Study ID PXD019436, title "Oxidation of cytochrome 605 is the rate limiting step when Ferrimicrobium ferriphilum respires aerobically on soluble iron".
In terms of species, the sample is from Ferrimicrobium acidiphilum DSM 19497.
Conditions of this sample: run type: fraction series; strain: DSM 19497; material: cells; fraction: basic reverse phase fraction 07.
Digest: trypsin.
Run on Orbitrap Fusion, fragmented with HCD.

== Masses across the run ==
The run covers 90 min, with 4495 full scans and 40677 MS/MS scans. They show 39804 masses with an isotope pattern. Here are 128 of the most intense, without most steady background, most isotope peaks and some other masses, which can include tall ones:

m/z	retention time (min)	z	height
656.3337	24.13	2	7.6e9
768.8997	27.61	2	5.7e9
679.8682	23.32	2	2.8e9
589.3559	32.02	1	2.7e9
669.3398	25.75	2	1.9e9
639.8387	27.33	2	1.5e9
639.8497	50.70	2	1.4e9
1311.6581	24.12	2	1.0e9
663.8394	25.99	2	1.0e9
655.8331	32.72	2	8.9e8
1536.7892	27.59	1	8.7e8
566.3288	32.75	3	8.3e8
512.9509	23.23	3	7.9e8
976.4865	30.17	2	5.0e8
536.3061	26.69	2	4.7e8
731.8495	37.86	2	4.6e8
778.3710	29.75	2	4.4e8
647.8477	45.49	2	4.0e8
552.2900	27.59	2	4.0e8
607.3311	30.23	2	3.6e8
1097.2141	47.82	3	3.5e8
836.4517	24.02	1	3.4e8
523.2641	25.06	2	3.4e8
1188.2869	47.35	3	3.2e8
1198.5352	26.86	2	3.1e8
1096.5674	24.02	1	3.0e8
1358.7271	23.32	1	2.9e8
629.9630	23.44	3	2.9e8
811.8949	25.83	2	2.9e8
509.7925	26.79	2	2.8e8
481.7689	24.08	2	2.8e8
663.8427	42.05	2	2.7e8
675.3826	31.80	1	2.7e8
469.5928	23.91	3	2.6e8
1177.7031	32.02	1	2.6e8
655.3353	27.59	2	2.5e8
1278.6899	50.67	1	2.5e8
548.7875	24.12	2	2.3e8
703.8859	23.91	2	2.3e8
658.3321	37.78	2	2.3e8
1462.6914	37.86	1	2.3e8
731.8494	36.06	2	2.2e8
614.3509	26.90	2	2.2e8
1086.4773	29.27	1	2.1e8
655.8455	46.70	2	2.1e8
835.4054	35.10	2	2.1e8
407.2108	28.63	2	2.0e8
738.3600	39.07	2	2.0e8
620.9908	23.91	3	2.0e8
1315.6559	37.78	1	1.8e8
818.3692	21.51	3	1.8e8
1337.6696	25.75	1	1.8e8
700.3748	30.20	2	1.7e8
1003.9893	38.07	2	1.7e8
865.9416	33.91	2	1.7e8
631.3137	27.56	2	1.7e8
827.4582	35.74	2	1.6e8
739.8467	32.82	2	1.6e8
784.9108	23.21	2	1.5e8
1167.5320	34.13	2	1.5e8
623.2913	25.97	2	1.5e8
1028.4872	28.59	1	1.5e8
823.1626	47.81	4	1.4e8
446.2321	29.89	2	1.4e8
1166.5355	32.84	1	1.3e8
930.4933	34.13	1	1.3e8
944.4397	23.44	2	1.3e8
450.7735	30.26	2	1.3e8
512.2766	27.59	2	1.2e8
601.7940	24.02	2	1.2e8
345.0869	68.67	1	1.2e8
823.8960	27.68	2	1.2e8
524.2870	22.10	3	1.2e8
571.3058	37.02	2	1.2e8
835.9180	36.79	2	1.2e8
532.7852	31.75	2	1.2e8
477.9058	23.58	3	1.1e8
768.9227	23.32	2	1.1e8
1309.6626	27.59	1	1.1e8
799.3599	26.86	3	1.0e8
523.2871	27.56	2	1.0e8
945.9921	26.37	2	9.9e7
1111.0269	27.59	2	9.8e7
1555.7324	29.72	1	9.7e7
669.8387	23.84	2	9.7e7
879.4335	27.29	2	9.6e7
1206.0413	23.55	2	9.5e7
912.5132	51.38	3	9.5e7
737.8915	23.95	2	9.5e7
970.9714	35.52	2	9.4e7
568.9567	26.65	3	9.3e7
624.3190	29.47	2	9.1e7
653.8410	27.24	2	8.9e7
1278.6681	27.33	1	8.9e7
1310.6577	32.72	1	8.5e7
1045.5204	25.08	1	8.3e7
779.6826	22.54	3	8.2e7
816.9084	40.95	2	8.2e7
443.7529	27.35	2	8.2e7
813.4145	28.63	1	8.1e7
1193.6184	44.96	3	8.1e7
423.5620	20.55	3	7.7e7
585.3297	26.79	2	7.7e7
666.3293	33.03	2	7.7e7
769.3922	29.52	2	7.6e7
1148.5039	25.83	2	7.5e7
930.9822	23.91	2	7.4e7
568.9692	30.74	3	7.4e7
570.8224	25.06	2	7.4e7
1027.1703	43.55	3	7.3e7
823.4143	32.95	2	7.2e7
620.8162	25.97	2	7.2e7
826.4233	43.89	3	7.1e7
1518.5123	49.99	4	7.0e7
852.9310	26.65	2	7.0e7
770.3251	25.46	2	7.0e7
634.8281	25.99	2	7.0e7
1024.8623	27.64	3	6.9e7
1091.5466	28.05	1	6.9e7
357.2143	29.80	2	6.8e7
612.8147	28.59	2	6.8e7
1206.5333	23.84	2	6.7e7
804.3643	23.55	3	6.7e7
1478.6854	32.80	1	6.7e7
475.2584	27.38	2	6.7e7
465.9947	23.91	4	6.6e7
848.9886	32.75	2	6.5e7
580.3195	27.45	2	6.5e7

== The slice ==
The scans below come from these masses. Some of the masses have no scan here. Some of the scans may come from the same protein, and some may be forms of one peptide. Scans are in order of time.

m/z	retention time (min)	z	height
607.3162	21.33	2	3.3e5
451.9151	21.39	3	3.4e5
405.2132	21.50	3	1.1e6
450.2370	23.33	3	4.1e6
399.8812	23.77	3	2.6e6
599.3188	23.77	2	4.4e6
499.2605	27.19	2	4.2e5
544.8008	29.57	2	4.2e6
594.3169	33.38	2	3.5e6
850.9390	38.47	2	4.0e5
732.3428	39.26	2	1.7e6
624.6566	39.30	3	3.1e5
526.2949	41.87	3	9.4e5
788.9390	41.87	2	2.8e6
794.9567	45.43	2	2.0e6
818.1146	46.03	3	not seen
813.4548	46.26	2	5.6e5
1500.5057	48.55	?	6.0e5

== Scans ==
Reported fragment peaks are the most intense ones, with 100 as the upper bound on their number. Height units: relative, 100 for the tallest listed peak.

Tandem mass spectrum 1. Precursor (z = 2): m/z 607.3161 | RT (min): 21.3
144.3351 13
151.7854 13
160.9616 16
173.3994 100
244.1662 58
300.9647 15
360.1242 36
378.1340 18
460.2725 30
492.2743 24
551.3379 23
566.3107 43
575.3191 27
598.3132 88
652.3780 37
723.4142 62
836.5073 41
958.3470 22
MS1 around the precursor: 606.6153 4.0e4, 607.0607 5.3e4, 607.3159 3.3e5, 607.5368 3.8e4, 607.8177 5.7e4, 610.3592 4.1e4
Top candidate: ETM(ox)LATGHLPK
P(correct): 99%
Not ruled out: nothing close
Source protein: Serine--tRNA ligase (serS, A0A0D8FR43)
Identified fragments:
mz,ion
244.1662,y2+
360.1242,b3-H2O+
378.1340,b3+
460.2725,y9-CH4SO++
492.2743,y9++
551.3379,y5+
575.3191,p-CH4SO++
598.3132,p-H2O++
652.3780,y6+
723.4142,y7+
836.5073,y8+

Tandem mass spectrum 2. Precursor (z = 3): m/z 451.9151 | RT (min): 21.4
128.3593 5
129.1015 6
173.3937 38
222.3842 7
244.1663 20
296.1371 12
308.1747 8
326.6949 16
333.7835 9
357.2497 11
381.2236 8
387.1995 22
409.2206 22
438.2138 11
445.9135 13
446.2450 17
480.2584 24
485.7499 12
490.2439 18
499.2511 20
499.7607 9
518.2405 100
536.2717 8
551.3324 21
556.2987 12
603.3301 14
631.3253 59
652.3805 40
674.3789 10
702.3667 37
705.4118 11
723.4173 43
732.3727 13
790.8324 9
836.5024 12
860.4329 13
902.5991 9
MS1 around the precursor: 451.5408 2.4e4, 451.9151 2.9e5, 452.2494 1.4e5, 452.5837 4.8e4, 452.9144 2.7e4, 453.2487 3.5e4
Compared with scan 1, the neutral mass is about 140.11 Da heavier. Recurring here: that scan's y2+, y5+, y6+, y7+ and y8+. Shifted by that mass: scan 1's b3+ to 518.2405 (b4+ here).
Top candidate: RETMLATGHLPK
P(correct): 99%
Not ruled out: nothing close
Source protein: Serine--tRNA ligase (serS, A0A0D8FR43)
Identified fragments:
mz,ion
129.1015,y1-H2O+
244.1663,y2+
296.1371,int. TGH
308.1747,int. GHL
326.6949,y6++
357.2497,y3+
387.1995,b3+
409.2206,int. TGHL
445.9135,p-H2O+++
446.2450,p-NH3+++
490.2439,b9-H2O++
499.2511,b9++
518.2405,b4+
551.3324,y5+
603.3301,a5+
631.3253,b5+
652.3805,y6+
702.3667,b6+
705.4118,y7-H2O+
723.4173,y7+
836.5024,y8+
860.4329,b8+

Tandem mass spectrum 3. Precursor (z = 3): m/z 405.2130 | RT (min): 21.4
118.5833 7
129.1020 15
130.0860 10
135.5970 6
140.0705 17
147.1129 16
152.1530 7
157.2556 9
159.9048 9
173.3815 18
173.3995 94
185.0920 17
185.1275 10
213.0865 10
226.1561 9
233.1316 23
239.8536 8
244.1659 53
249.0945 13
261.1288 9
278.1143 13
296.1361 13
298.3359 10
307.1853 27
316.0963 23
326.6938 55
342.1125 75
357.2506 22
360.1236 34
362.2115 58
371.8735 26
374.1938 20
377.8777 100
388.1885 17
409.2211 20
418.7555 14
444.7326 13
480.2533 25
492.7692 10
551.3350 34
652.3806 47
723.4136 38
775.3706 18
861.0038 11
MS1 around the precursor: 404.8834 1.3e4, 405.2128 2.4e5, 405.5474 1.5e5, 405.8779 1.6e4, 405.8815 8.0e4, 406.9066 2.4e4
Same neutral mass as scan 1, at another charge and at about the same time. The peaks in common include scan 1's y2+, y5+, y6+ and y7+.
Top candidate: ETM(ox)LATGHLPK
P(correct): 99%
Not ruled out: nothing close
Source protein: Serine--tRNA ligase (serS, A0A0D8FR43)
Identified fragments:
mz,ion
129.1020,y1-H2O+
130.0860,y1-NH3+
147.1129,y1+
213.0865,b2-H2O+
226.1561,y2-H2O+
244.1659,y2+
296.1361,int. TGH
326.6938,y6++
357.2506,y3+
360.1236,b3-H2O+
362.2115,y7++
409.2211,int. TGHL
418.7555,y8++
551.3350,y5+
652.3806,y6+
723.4136,y7+

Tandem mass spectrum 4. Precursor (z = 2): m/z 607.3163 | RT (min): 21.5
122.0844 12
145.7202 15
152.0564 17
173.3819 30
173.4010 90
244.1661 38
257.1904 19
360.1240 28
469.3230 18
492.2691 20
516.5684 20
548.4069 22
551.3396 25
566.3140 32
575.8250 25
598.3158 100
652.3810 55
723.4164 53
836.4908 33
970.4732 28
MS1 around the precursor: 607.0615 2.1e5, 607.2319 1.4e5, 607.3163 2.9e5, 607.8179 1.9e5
The same precursor as scan 1 and at about the same time. Shared peaks include that scan's y2+, y5+, y6+, y7+, y8+ and y9++.
Top candidate: ETM(ox)LATGHLPK
P(correct): 99%
Not ruled out: nothing close
Source protein: Serine--tRNA ligase (serS, A0A0D8FR43)
Identified fragments:
mz,ion
244.1661,y2+
360.1240,b3-H2O+
492.2691,y9++
551.3396,y5+
598.3158,p-H2O++
652.3810,y6+
723.4164,y7+
836.4908,y8+
970.4732,b9+

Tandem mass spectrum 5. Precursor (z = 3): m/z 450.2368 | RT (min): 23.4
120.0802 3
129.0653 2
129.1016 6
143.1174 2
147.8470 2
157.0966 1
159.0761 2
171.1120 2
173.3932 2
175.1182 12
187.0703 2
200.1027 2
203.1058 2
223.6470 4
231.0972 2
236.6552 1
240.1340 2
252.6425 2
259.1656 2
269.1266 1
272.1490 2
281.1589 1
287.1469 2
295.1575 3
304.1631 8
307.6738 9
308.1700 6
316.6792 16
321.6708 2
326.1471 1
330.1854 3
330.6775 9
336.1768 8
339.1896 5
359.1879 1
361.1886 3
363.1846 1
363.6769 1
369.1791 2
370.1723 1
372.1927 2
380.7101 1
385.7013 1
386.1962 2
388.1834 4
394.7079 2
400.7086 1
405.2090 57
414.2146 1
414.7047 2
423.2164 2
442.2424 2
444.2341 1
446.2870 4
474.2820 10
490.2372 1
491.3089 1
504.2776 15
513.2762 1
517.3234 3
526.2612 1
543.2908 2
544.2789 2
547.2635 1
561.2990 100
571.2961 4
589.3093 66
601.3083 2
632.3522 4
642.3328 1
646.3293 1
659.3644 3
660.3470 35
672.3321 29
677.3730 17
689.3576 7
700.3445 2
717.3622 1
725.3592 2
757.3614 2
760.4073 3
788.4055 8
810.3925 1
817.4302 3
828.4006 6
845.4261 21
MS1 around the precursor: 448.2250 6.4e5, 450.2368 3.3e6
Top candidate: FRGLDAQGVTER
P(correct): 99%
Not ruled out: nothing close
Source protein: Vegetative protein 296 (sufC2, A0A0D8FY49)
Identified fragments:
mz,ion
120.0802,imm F
129.1016,int. GV-CO
143.1174,int. GL-CO
157.0966,int. GV
159.0761,int. DA-CO
171.1120,int. GL
175.1182,y1+
187.0703,int. DA
200.1027,int. AQ
203.1058,y3++
231.0972,int. TE
252.6425,y4++
272.1490,y5-H2O++
287.1469,b2-NH3+
295.1575,b5++
304.1631,y2+
321.6708,b6-H2O++
330.6775,b6++
336.1768,y6-H2O++
385.7013,b7-H2O++
386.1962,b7-NH3++
388.1834,y3-NH3+
394.7079,b7++
405.2090,y3+
414.2146,b8-H2O++
414.7047,b8-NH3++
423.2164,b8++
442.2424,int. RGLD
444.2341,p-H2O+++
446.2870,a4+
474.2820,b4+
504.2776,y4+
543.2908,y5-H2O+
561.2990,y5+
571.2961,b5-H2O+
589.3093,b5+
632.3522,a6+
642.3328,b6-H2O+
660.3470,b6+
672.3321,y6-NH3+
689.3576,y6+
760.4073,a7+
788.4055,b7+
817.4302,a8+
828.4006,b8-NH3+
845.4261,b8+

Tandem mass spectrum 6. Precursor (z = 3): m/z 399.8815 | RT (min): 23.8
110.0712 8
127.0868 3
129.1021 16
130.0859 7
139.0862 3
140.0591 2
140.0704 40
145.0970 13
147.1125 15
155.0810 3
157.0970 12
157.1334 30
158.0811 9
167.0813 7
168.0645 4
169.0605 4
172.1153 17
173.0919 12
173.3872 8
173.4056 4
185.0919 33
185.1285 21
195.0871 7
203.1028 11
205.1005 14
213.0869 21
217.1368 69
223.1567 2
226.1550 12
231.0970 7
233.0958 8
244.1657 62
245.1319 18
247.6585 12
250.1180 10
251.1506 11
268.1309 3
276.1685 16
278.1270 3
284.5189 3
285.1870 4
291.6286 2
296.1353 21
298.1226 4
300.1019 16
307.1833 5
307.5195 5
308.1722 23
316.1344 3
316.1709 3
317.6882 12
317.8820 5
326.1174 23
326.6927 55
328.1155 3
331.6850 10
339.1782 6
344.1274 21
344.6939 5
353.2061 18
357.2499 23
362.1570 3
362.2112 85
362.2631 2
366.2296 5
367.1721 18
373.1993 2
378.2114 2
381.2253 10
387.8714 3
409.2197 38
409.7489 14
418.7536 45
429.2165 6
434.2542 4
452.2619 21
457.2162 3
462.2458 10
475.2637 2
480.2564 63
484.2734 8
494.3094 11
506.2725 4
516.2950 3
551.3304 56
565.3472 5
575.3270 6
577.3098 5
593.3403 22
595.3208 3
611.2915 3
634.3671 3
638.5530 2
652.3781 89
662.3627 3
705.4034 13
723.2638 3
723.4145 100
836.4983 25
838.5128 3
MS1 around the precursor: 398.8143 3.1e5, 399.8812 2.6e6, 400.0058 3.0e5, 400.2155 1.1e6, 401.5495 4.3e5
Compared with scan 3, this peptide measures about 15.99 Da lighter. The peaks in common include scan 3's y2+, y3+, y5+, y6+, y6++, y7+, y7++ and y8++.
Top candidate: ETMLATGHLPK
P(correct): 99%
Not ruled out: nothing close
Source protein: Serine--tRNA ligase (serS, A0A0D8FR43)
Identified fragments:
mz,ion
110.0712,imm H
129.1021,y1-H2O+
130.0859,y1-NH3+
145.0970,int. AT-CO
147.1125,y1+
155.0810,int. AT-H2O
157.1334,int. LA-CO
173.0919,int. AT
185.1285,int. LA
195.0871,int. GH
203.1028,a2+
205.1005,int. TM-CO
213.0869,b2-H2O+
217.1368,int. ML-CO
223.1567,int. HL-CO
226.1550,y2-H2O+
231.0970,b2+
233.0958,int. TM
244.1657,y2+
245.1319,int. ML
247.6585,y4++
251.1506,int. HL
276.1685,y5++
278.1270,int. TGH-H2O
296.1353,int. TGH
308.1722,int. GHL
316.1709,int. MLA
317.6882,y6-H2O++
326.6927,y6++
344.1274,b3-H2O+
353.2061,y7-H2O++
357.2499,y3+
362.2112,y7++
367.1721,int. ATGH
409.2197,int. TGHL
409.7489,y8-H2O++
418.7536,y8++
457.2162,b4-H2O+
475.2637,y9-H2O++
484.2734,y9++
494.3094,y4+
551.3304,y5+
634.3671,y6-H2O+
652.3781,y6+
705.4034,y7-H2O+
723.4145,y7+
836.4983,y8+

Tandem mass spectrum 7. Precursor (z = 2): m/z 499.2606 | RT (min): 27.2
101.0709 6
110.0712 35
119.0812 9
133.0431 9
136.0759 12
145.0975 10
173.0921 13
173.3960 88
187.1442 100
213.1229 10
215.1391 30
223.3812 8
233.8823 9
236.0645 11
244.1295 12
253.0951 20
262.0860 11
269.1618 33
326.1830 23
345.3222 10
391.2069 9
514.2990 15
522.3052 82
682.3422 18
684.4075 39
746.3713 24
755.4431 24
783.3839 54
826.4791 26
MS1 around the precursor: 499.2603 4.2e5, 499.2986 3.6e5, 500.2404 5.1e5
Top candidate: TLTC(cam)PVGHL
P(correct): 99%
Not ruled out: nothing close
Source protein: AsnC family protein (FEAC_15840, A0A0D8FTP6)
Identified fragments:
mz,ion
110.0712,imm H
133.0431,imm C(cam)
187.1442,a2+
215.1391,b2+
262.0860,int. TC(cam)
269.1618,y2+
326.1830,y3+
391.2069,int. PVGH
522.3052,y5+
682.3422,y6+
783.3839,y7+

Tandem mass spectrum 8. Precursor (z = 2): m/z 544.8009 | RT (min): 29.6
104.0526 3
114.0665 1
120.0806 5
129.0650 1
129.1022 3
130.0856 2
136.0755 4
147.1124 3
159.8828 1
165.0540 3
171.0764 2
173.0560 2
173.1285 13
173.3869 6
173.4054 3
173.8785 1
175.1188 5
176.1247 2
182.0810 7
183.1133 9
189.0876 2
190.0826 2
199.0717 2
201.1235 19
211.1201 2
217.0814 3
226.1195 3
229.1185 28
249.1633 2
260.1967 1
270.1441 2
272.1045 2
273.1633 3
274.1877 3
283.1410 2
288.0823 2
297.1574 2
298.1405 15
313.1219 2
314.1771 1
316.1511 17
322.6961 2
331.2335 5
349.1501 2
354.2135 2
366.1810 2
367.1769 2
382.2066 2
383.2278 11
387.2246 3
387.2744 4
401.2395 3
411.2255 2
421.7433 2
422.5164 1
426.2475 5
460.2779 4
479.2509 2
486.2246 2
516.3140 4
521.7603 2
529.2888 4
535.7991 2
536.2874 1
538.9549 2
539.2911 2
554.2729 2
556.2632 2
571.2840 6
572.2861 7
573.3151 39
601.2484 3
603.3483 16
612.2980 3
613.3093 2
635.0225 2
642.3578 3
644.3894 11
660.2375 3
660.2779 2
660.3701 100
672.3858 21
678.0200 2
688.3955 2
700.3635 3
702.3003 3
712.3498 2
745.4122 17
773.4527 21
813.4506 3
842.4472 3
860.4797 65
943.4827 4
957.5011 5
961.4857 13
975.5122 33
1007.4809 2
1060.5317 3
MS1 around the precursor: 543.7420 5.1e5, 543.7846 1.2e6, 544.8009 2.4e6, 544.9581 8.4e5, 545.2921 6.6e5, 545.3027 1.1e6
Top candidate: LDSLGSELVR
P(correct): 99%
Not ruled out: nothing close
Source protein: RsiG-like domain-containing protein (FEAC_04050, A0A0D8FWW6)
Identified fragments:
mz,ion
175.1188,y1+
189.0876,int. SE-CO
199.0717,int. SE-H2O
201.1235,a2+
217.0814,int. SE
229.1185,b2+
274.1877,y2+
298.1405,b3-H2O+
316.1511,b3+
387.2246,y7++
387.2744,y3+
411.2255,b4-H2O+
421.7433,y8-H2O++
479.2509,y9-H2O++
516.3140,y4+
535.7991,p-H2O++
536.2874,p-NH3++
603.3483,y5+
642.3578,y6-H2O+
660.3701,y6+
773.4527,y7+
860.4797,y8+
957.5011,y9-H2O+
975.5122,y9+

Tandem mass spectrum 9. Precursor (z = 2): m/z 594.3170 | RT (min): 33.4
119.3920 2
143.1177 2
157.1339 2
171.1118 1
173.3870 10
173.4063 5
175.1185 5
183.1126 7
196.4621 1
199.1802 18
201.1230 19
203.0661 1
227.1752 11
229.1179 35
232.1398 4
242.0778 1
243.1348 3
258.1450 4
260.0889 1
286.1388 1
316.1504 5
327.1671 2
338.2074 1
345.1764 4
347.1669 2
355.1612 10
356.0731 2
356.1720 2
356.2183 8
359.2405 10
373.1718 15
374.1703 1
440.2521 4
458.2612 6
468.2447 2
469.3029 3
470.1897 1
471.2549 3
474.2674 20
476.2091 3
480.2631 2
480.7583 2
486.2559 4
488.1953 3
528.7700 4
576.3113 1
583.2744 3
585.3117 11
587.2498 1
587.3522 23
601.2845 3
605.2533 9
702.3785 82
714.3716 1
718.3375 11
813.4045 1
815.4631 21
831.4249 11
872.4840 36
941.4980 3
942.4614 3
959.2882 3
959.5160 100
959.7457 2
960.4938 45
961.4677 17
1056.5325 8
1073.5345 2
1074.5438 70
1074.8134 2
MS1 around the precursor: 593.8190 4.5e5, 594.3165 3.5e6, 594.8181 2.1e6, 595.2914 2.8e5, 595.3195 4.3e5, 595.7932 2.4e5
Top candidate: IDSGLDIDALR
P(correct): 99%
Not ruled out: nothing close
Source protein: Vegetative protein 296 (sufC2, A0A0D8FY49)
Identified fragments:
mz,ion
143.1177,int. GL-CO
171.1118,int. GL
175.1185,y1+
201.1230,a2+
203.0661,int. DS
229.1179,b2+
242.0778,int. DSG-H2O
258.1450,int. SGL
260.0889,int. DSG
286.1388,int. GLD
316.1504,b3+
345.1764,a4+
355.1612,b4-H2O+
359.2405,y3+
373.1718,b4+
458.2612,a5+
468.2447,b5-H2O+
471.2549,y9-H2O++
474.2674,y4+
480.2631,y9++
486.2559,b5+
528.7700,y10-H2O++
583.2744,b6-H2O+
585.3117,p-H2O++
587.3522,y5+
601.2845,b6+
702.3785,y6+
714.3716,b7+
815.4631,y7+
872.4840,y8+
941.4980,y9-H2O+
959.5160,y9+
1056.5325,y10-H2O+
1074.5438,y10+

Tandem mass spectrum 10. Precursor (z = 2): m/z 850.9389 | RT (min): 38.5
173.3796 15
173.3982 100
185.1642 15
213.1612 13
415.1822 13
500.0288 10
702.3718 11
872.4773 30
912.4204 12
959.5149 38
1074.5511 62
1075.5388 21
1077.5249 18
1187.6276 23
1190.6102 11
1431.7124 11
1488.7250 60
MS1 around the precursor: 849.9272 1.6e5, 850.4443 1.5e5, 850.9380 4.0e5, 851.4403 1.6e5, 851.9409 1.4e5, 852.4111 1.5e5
Against scan 9, this peptide measures about 513.24 Da heavier. The peaks in common include that scan's y6+, y8+, y9+ and y10+.
Top candidate: VIGDEIDSGLDIDALR
P(correct): 90%
Not ruled out: nothing close
Source protein: Vegetative protein 296 (sufC2, A0A0D8FY49)
Identified fragments:
mz,ion
185.1642,a2+
213.1612,b2+
415.1822,int. IGDE
702.3718,y6+
872.4773,y8+
959.5149,y9+
1074.5511,y10+
1187.6276,y11+
1431.7124,y13+
1488.7250,y14+

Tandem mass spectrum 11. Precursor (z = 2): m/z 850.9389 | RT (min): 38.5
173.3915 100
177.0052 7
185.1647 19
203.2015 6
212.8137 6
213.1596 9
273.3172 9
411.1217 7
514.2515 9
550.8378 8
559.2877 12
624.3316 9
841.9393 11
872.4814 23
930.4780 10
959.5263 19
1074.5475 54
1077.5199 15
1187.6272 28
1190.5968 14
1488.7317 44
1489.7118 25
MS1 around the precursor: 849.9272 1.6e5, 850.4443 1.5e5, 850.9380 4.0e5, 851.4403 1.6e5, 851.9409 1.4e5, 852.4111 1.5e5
Same precursor as scan 10 and at about the same time. The peaks in common include that scan's b2+, y8+, y9+, y10+, y11+ and y14+.
Top candidate: VIGDEIDSGLDIDALR
P(correct): 90%
Not ruled out: nothing close
Source protein: Vegetative protein 296 (sufC2, A0A0D8FY49)
Identified fragments:
mz,ion
185.1647,a2+
213.1596,b2+
514.2515,b5+
841.9393,p-H2O++
872.4814,y8+
959.5263,y9+
1074.5475,y10+
1187.6272,y11+
1488.7317,y14+

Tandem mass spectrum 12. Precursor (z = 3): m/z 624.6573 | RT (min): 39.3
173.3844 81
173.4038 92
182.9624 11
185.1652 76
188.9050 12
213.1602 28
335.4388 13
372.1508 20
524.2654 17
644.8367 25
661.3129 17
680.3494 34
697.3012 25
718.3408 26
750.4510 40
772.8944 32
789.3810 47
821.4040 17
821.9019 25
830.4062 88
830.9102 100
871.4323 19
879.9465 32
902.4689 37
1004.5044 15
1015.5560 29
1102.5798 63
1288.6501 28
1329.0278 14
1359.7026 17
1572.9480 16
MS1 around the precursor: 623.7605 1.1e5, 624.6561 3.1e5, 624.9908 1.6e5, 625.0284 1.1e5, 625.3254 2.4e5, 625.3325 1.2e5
Top candidate: IVN(deam)GQAWSLIAGHWYR
P(correct): 90%
Not ruled out: nothing close
Source protein: Uncharacterized protein (FEAC_12810, A0A0D8FV17)
Identified fragments:
mz,ion
185.1652,a2+
213.1602,b2+
372.1508,int. N(deam)GQA
524.2654,y3+
644.8367,y10++
661.3129,y4+
680.3494,y11++
718.3408,y5+
772.8944,y13++
789.3810,y6+
821.4040,y14-H2O++
821.9019,y14-NH3++
830.4062,y14++
830.9102,y14++ M+1
871.4323,y15-NH3++
879.9465,y15++
902.4689,y7+
1015.5560,y8+
1102.5798,y9+
1288.6501,y10+
1359.7026,y11+

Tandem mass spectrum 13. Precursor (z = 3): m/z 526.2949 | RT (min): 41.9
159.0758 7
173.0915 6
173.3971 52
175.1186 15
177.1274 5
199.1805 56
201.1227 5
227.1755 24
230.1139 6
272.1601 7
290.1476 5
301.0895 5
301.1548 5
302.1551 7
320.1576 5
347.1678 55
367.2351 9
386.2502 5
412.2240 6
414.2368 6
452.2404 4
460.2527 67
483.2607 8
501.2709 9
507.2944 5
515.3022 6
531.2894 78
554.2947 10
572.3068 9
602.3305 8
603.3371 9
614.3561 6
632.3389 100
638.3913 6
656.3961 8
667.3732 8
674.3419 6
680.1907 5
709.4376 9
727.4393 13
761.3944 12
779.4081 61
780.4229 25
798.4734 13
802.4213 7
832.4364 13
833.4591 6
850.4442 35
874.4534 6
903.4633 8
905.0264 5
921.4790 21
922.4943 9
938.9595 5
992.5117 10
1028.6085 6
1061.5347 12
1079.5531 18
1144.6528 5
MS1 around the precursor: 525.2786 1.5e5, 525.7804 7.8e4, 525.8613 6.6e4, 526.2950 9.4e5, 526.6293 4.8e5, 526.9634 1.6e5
Top candidate: LLSAISAAAFTALGDR
P(correct): 99%
Not ruled out: nothing close
Source protein: Phosphoribosylaminoimidazole-succinocarboxamide synthase (purC2, A0A0D8FVF3)
Identified fragments:
mz,ion
159.0758,int. SA
173.0915,int. TA
175.1186,y1+
199.1805,a2+
201.1227,int. LS
227.1755,b2+
230.1139,int. SAA
272.1601,int. LSA
290.1476,y2+
347.1678,y3+
367.2351,b4-H2O+
452.2404,y9-H2O++
460.2527,y4+
531.2894,y5+
632.3389,y6+
638.3913,b7-H2O+
656.3961,b7+
709.4376,b8-H2O+
727.4393,b8+
761.3944,y7-H2O+
779.4081,y7+
798.4734,b9+
832.4364,y8-H2O+
850.4442,y8+
903.4633,y9-H2O+
921.4790,y9+
992.5117,y10+
1061.5347,y11-H2O+
1079.5531,y11+

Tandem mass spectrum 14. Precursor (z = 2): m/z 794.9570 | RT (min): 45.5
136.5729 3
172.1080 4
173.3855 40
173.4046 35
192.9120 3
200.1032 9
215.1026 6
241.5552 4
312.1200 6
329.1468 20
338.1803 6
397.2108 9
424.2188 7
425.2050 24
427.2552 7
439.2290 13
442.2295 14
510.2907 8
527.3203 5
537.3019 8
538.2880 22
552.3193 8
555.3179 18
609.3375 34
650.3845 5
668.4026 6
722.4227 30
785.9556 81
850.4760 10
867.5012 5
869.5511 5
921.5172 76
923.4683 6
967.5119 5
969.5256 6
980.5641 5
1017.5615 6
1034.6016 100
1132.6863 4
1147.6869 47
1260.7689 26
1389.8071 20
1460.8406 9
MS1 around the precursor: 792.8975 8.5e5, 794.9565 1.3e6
Top candidate: QAELLLQALGLTYR
P(correct): 99%
Not ruled out: nothing close
Source protein: Serine--tRNA ligase (serS, A0A0D8FR43)
Identified fragments:
mz,ion
172.1080,a2+
200.1032,b2+
312.1200,b3-NH3+
329.1468,b3+
338.1803,y2+
424.2188,b4-H2O+
425.2050,b4-NH3+
427.2552,int. AELL
439.2290,y3+
442.2295,b4+
527.3203,a5+
537.3019,b5-H2O+
538.2880,b5-NH3+
552.3193,y4+
555.3179,b5+
609.3375,y5+
650.3845,b6-H2O+
668.4026,b6+
722.4227,y6+
785.9556,p-H2O++
850.4760,b8-NH3+
867.5012,b8+
921.5172,y8+
980.5641,b9+
1017.5615,y9-NH3+
1034.6016,y9+
1132.6863,b11-H2O+
1147.6869,y10+
1260.7689,y11+
1389.8071,y12+
1460.8406,y13+

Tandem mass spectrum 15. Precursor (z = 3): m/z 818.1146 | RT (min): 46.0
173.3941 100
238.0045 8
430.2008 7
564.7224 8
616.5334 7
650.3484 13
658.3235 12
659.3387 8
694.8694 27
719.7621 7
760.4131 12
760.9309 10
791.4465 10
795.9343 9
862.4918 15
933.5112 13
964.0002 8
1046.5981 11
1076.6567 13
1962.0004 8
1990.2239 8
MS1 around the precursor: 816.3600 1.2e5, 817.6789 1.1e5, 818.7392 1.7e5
Top candidate: VPM(ox)NTVPPPALTTALAAFATTPVR
P(correct): 60%
Not ruled out: nothing close
Source protein: Uncharacterized protein (FEAC_12810, A0A0D8FV17), if the peptide is right
Identified fragments:
mz,ion
658.3235,b6+
791.4465,y7+
862.4918,y8+
933.5112,y9+
1046.5981,y10+

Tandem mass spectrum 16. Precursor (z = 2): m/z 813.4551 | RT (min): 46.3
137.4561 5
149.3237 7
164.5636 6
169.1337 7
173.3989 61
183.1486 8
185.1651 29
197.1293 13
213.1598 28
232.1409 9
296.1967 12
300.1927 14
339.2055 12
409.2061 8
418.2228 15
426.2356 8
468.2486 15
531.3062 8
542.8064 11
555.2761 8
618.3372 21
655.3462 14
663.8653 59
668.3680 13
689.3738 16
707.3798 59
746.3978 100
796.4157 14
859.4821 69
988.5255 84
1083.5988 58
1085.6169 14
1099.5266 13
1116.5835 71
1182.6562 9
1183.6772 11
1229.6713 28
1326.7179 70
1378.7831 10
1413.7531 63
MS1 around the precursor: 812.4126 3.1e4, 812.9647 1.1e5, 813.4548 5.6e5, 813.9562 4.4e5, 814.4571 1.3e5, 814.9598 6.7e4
Top candidate: VISPLQELGASIWGR
P(correct): 99%
Not ruled out: nothing close
Source protein: 3-phosphoshikimate 1-carboxyvinyltransferase (aroA1, A0A0D8FSU7)
Identified fragments:
mz,ion
185.1651,a2+
213.1598,b2+
232.1409,y2+
300.1927,b3+
339.2055,int. PLQ
418.2228,y3+
426.2356,int. SPLQ
468.2486,int. PLQE
531.3062,y4+
618.3372,y5+
655.3462,y12-NH3++
663.8653,y12++
689.3738,y6+
707.3798,y13++
746.3978,y7+
859.4821,y8+
988.5255,y9+
1116.5835,y10+
1229.6713,y11+
1326.7179,y12+
1413.7531,y13+

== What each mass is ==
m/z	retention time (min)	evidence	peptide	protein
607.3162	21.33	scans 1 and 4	ETM(ox)LATGHLPK	serS
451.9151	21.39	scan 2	RETMLATGHLPK	serS
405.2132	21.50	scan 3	ETM(ox)LATGHLPK	serS
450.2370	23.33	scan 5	FRGLDAQGVTER	sufC2
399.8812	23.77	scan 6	ETMLATGHLPK	serS
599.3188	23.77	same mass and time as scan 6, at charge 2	ETMLATGHLPK	serS
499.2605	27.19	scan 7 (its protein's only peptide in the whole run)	TLTC(cam)PVGHL	AsnC family protein (A0A0D8FTP6) (rests on one peptide)
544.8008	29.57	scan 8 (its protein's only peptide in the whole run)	LDSLGSELVR	RsiG-like domain-containing protein (A0A0D8FWW6) (rests on one peptide)
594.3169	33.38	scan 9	IDSGLDIDALR	sufC2
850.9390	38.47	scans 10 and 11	VIGDEIDSGLDIDALR	sufC2
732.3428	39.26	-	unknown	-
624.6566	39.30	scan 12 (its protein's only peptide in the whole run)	IVN(deam)GQAWSLIAGHWYR	Uncharacterized protein (A0A0D8FV17) (rests on one peptide)
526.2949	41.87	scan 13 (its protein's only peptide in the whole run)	LLSAISAAAFTALGDR	purC2 (rests on one peptide)
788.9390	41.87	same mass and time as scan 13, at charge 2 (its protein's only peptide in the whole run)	LLSAISAAAFTALGDR	purC2 (rests on one peptide)
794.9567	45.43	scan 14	QAELLLQALGLTYR	serS
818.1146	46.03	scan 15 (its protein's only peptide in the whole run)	VPM(ox)NTVPPPALTTALAAFATTPVR (uncertain)	Uncharacterized protein (A0A0D8FV17), if the peptide is right (rests on one peptide)
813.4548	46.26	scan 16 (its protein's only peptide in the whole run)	VISPLQELGASIWGR	aroA1 (rests on one peptide)
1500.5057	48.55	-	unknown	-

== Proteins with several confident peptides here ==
- Scans 1, 2, 3, 4, 6 and 14: 3 peptides of Serine--tRNA ligase (serS, A0A0D8FR43). These scans cover residues 214-225 and 317-330 of its 447 residues.
- Scans 5, 9, 10 and 11: 3 peptides of Vegetative protein 296 (sufC2, A0A0D8FY49). These scans cover residues 107-118 and 162-177 of its 251 residues.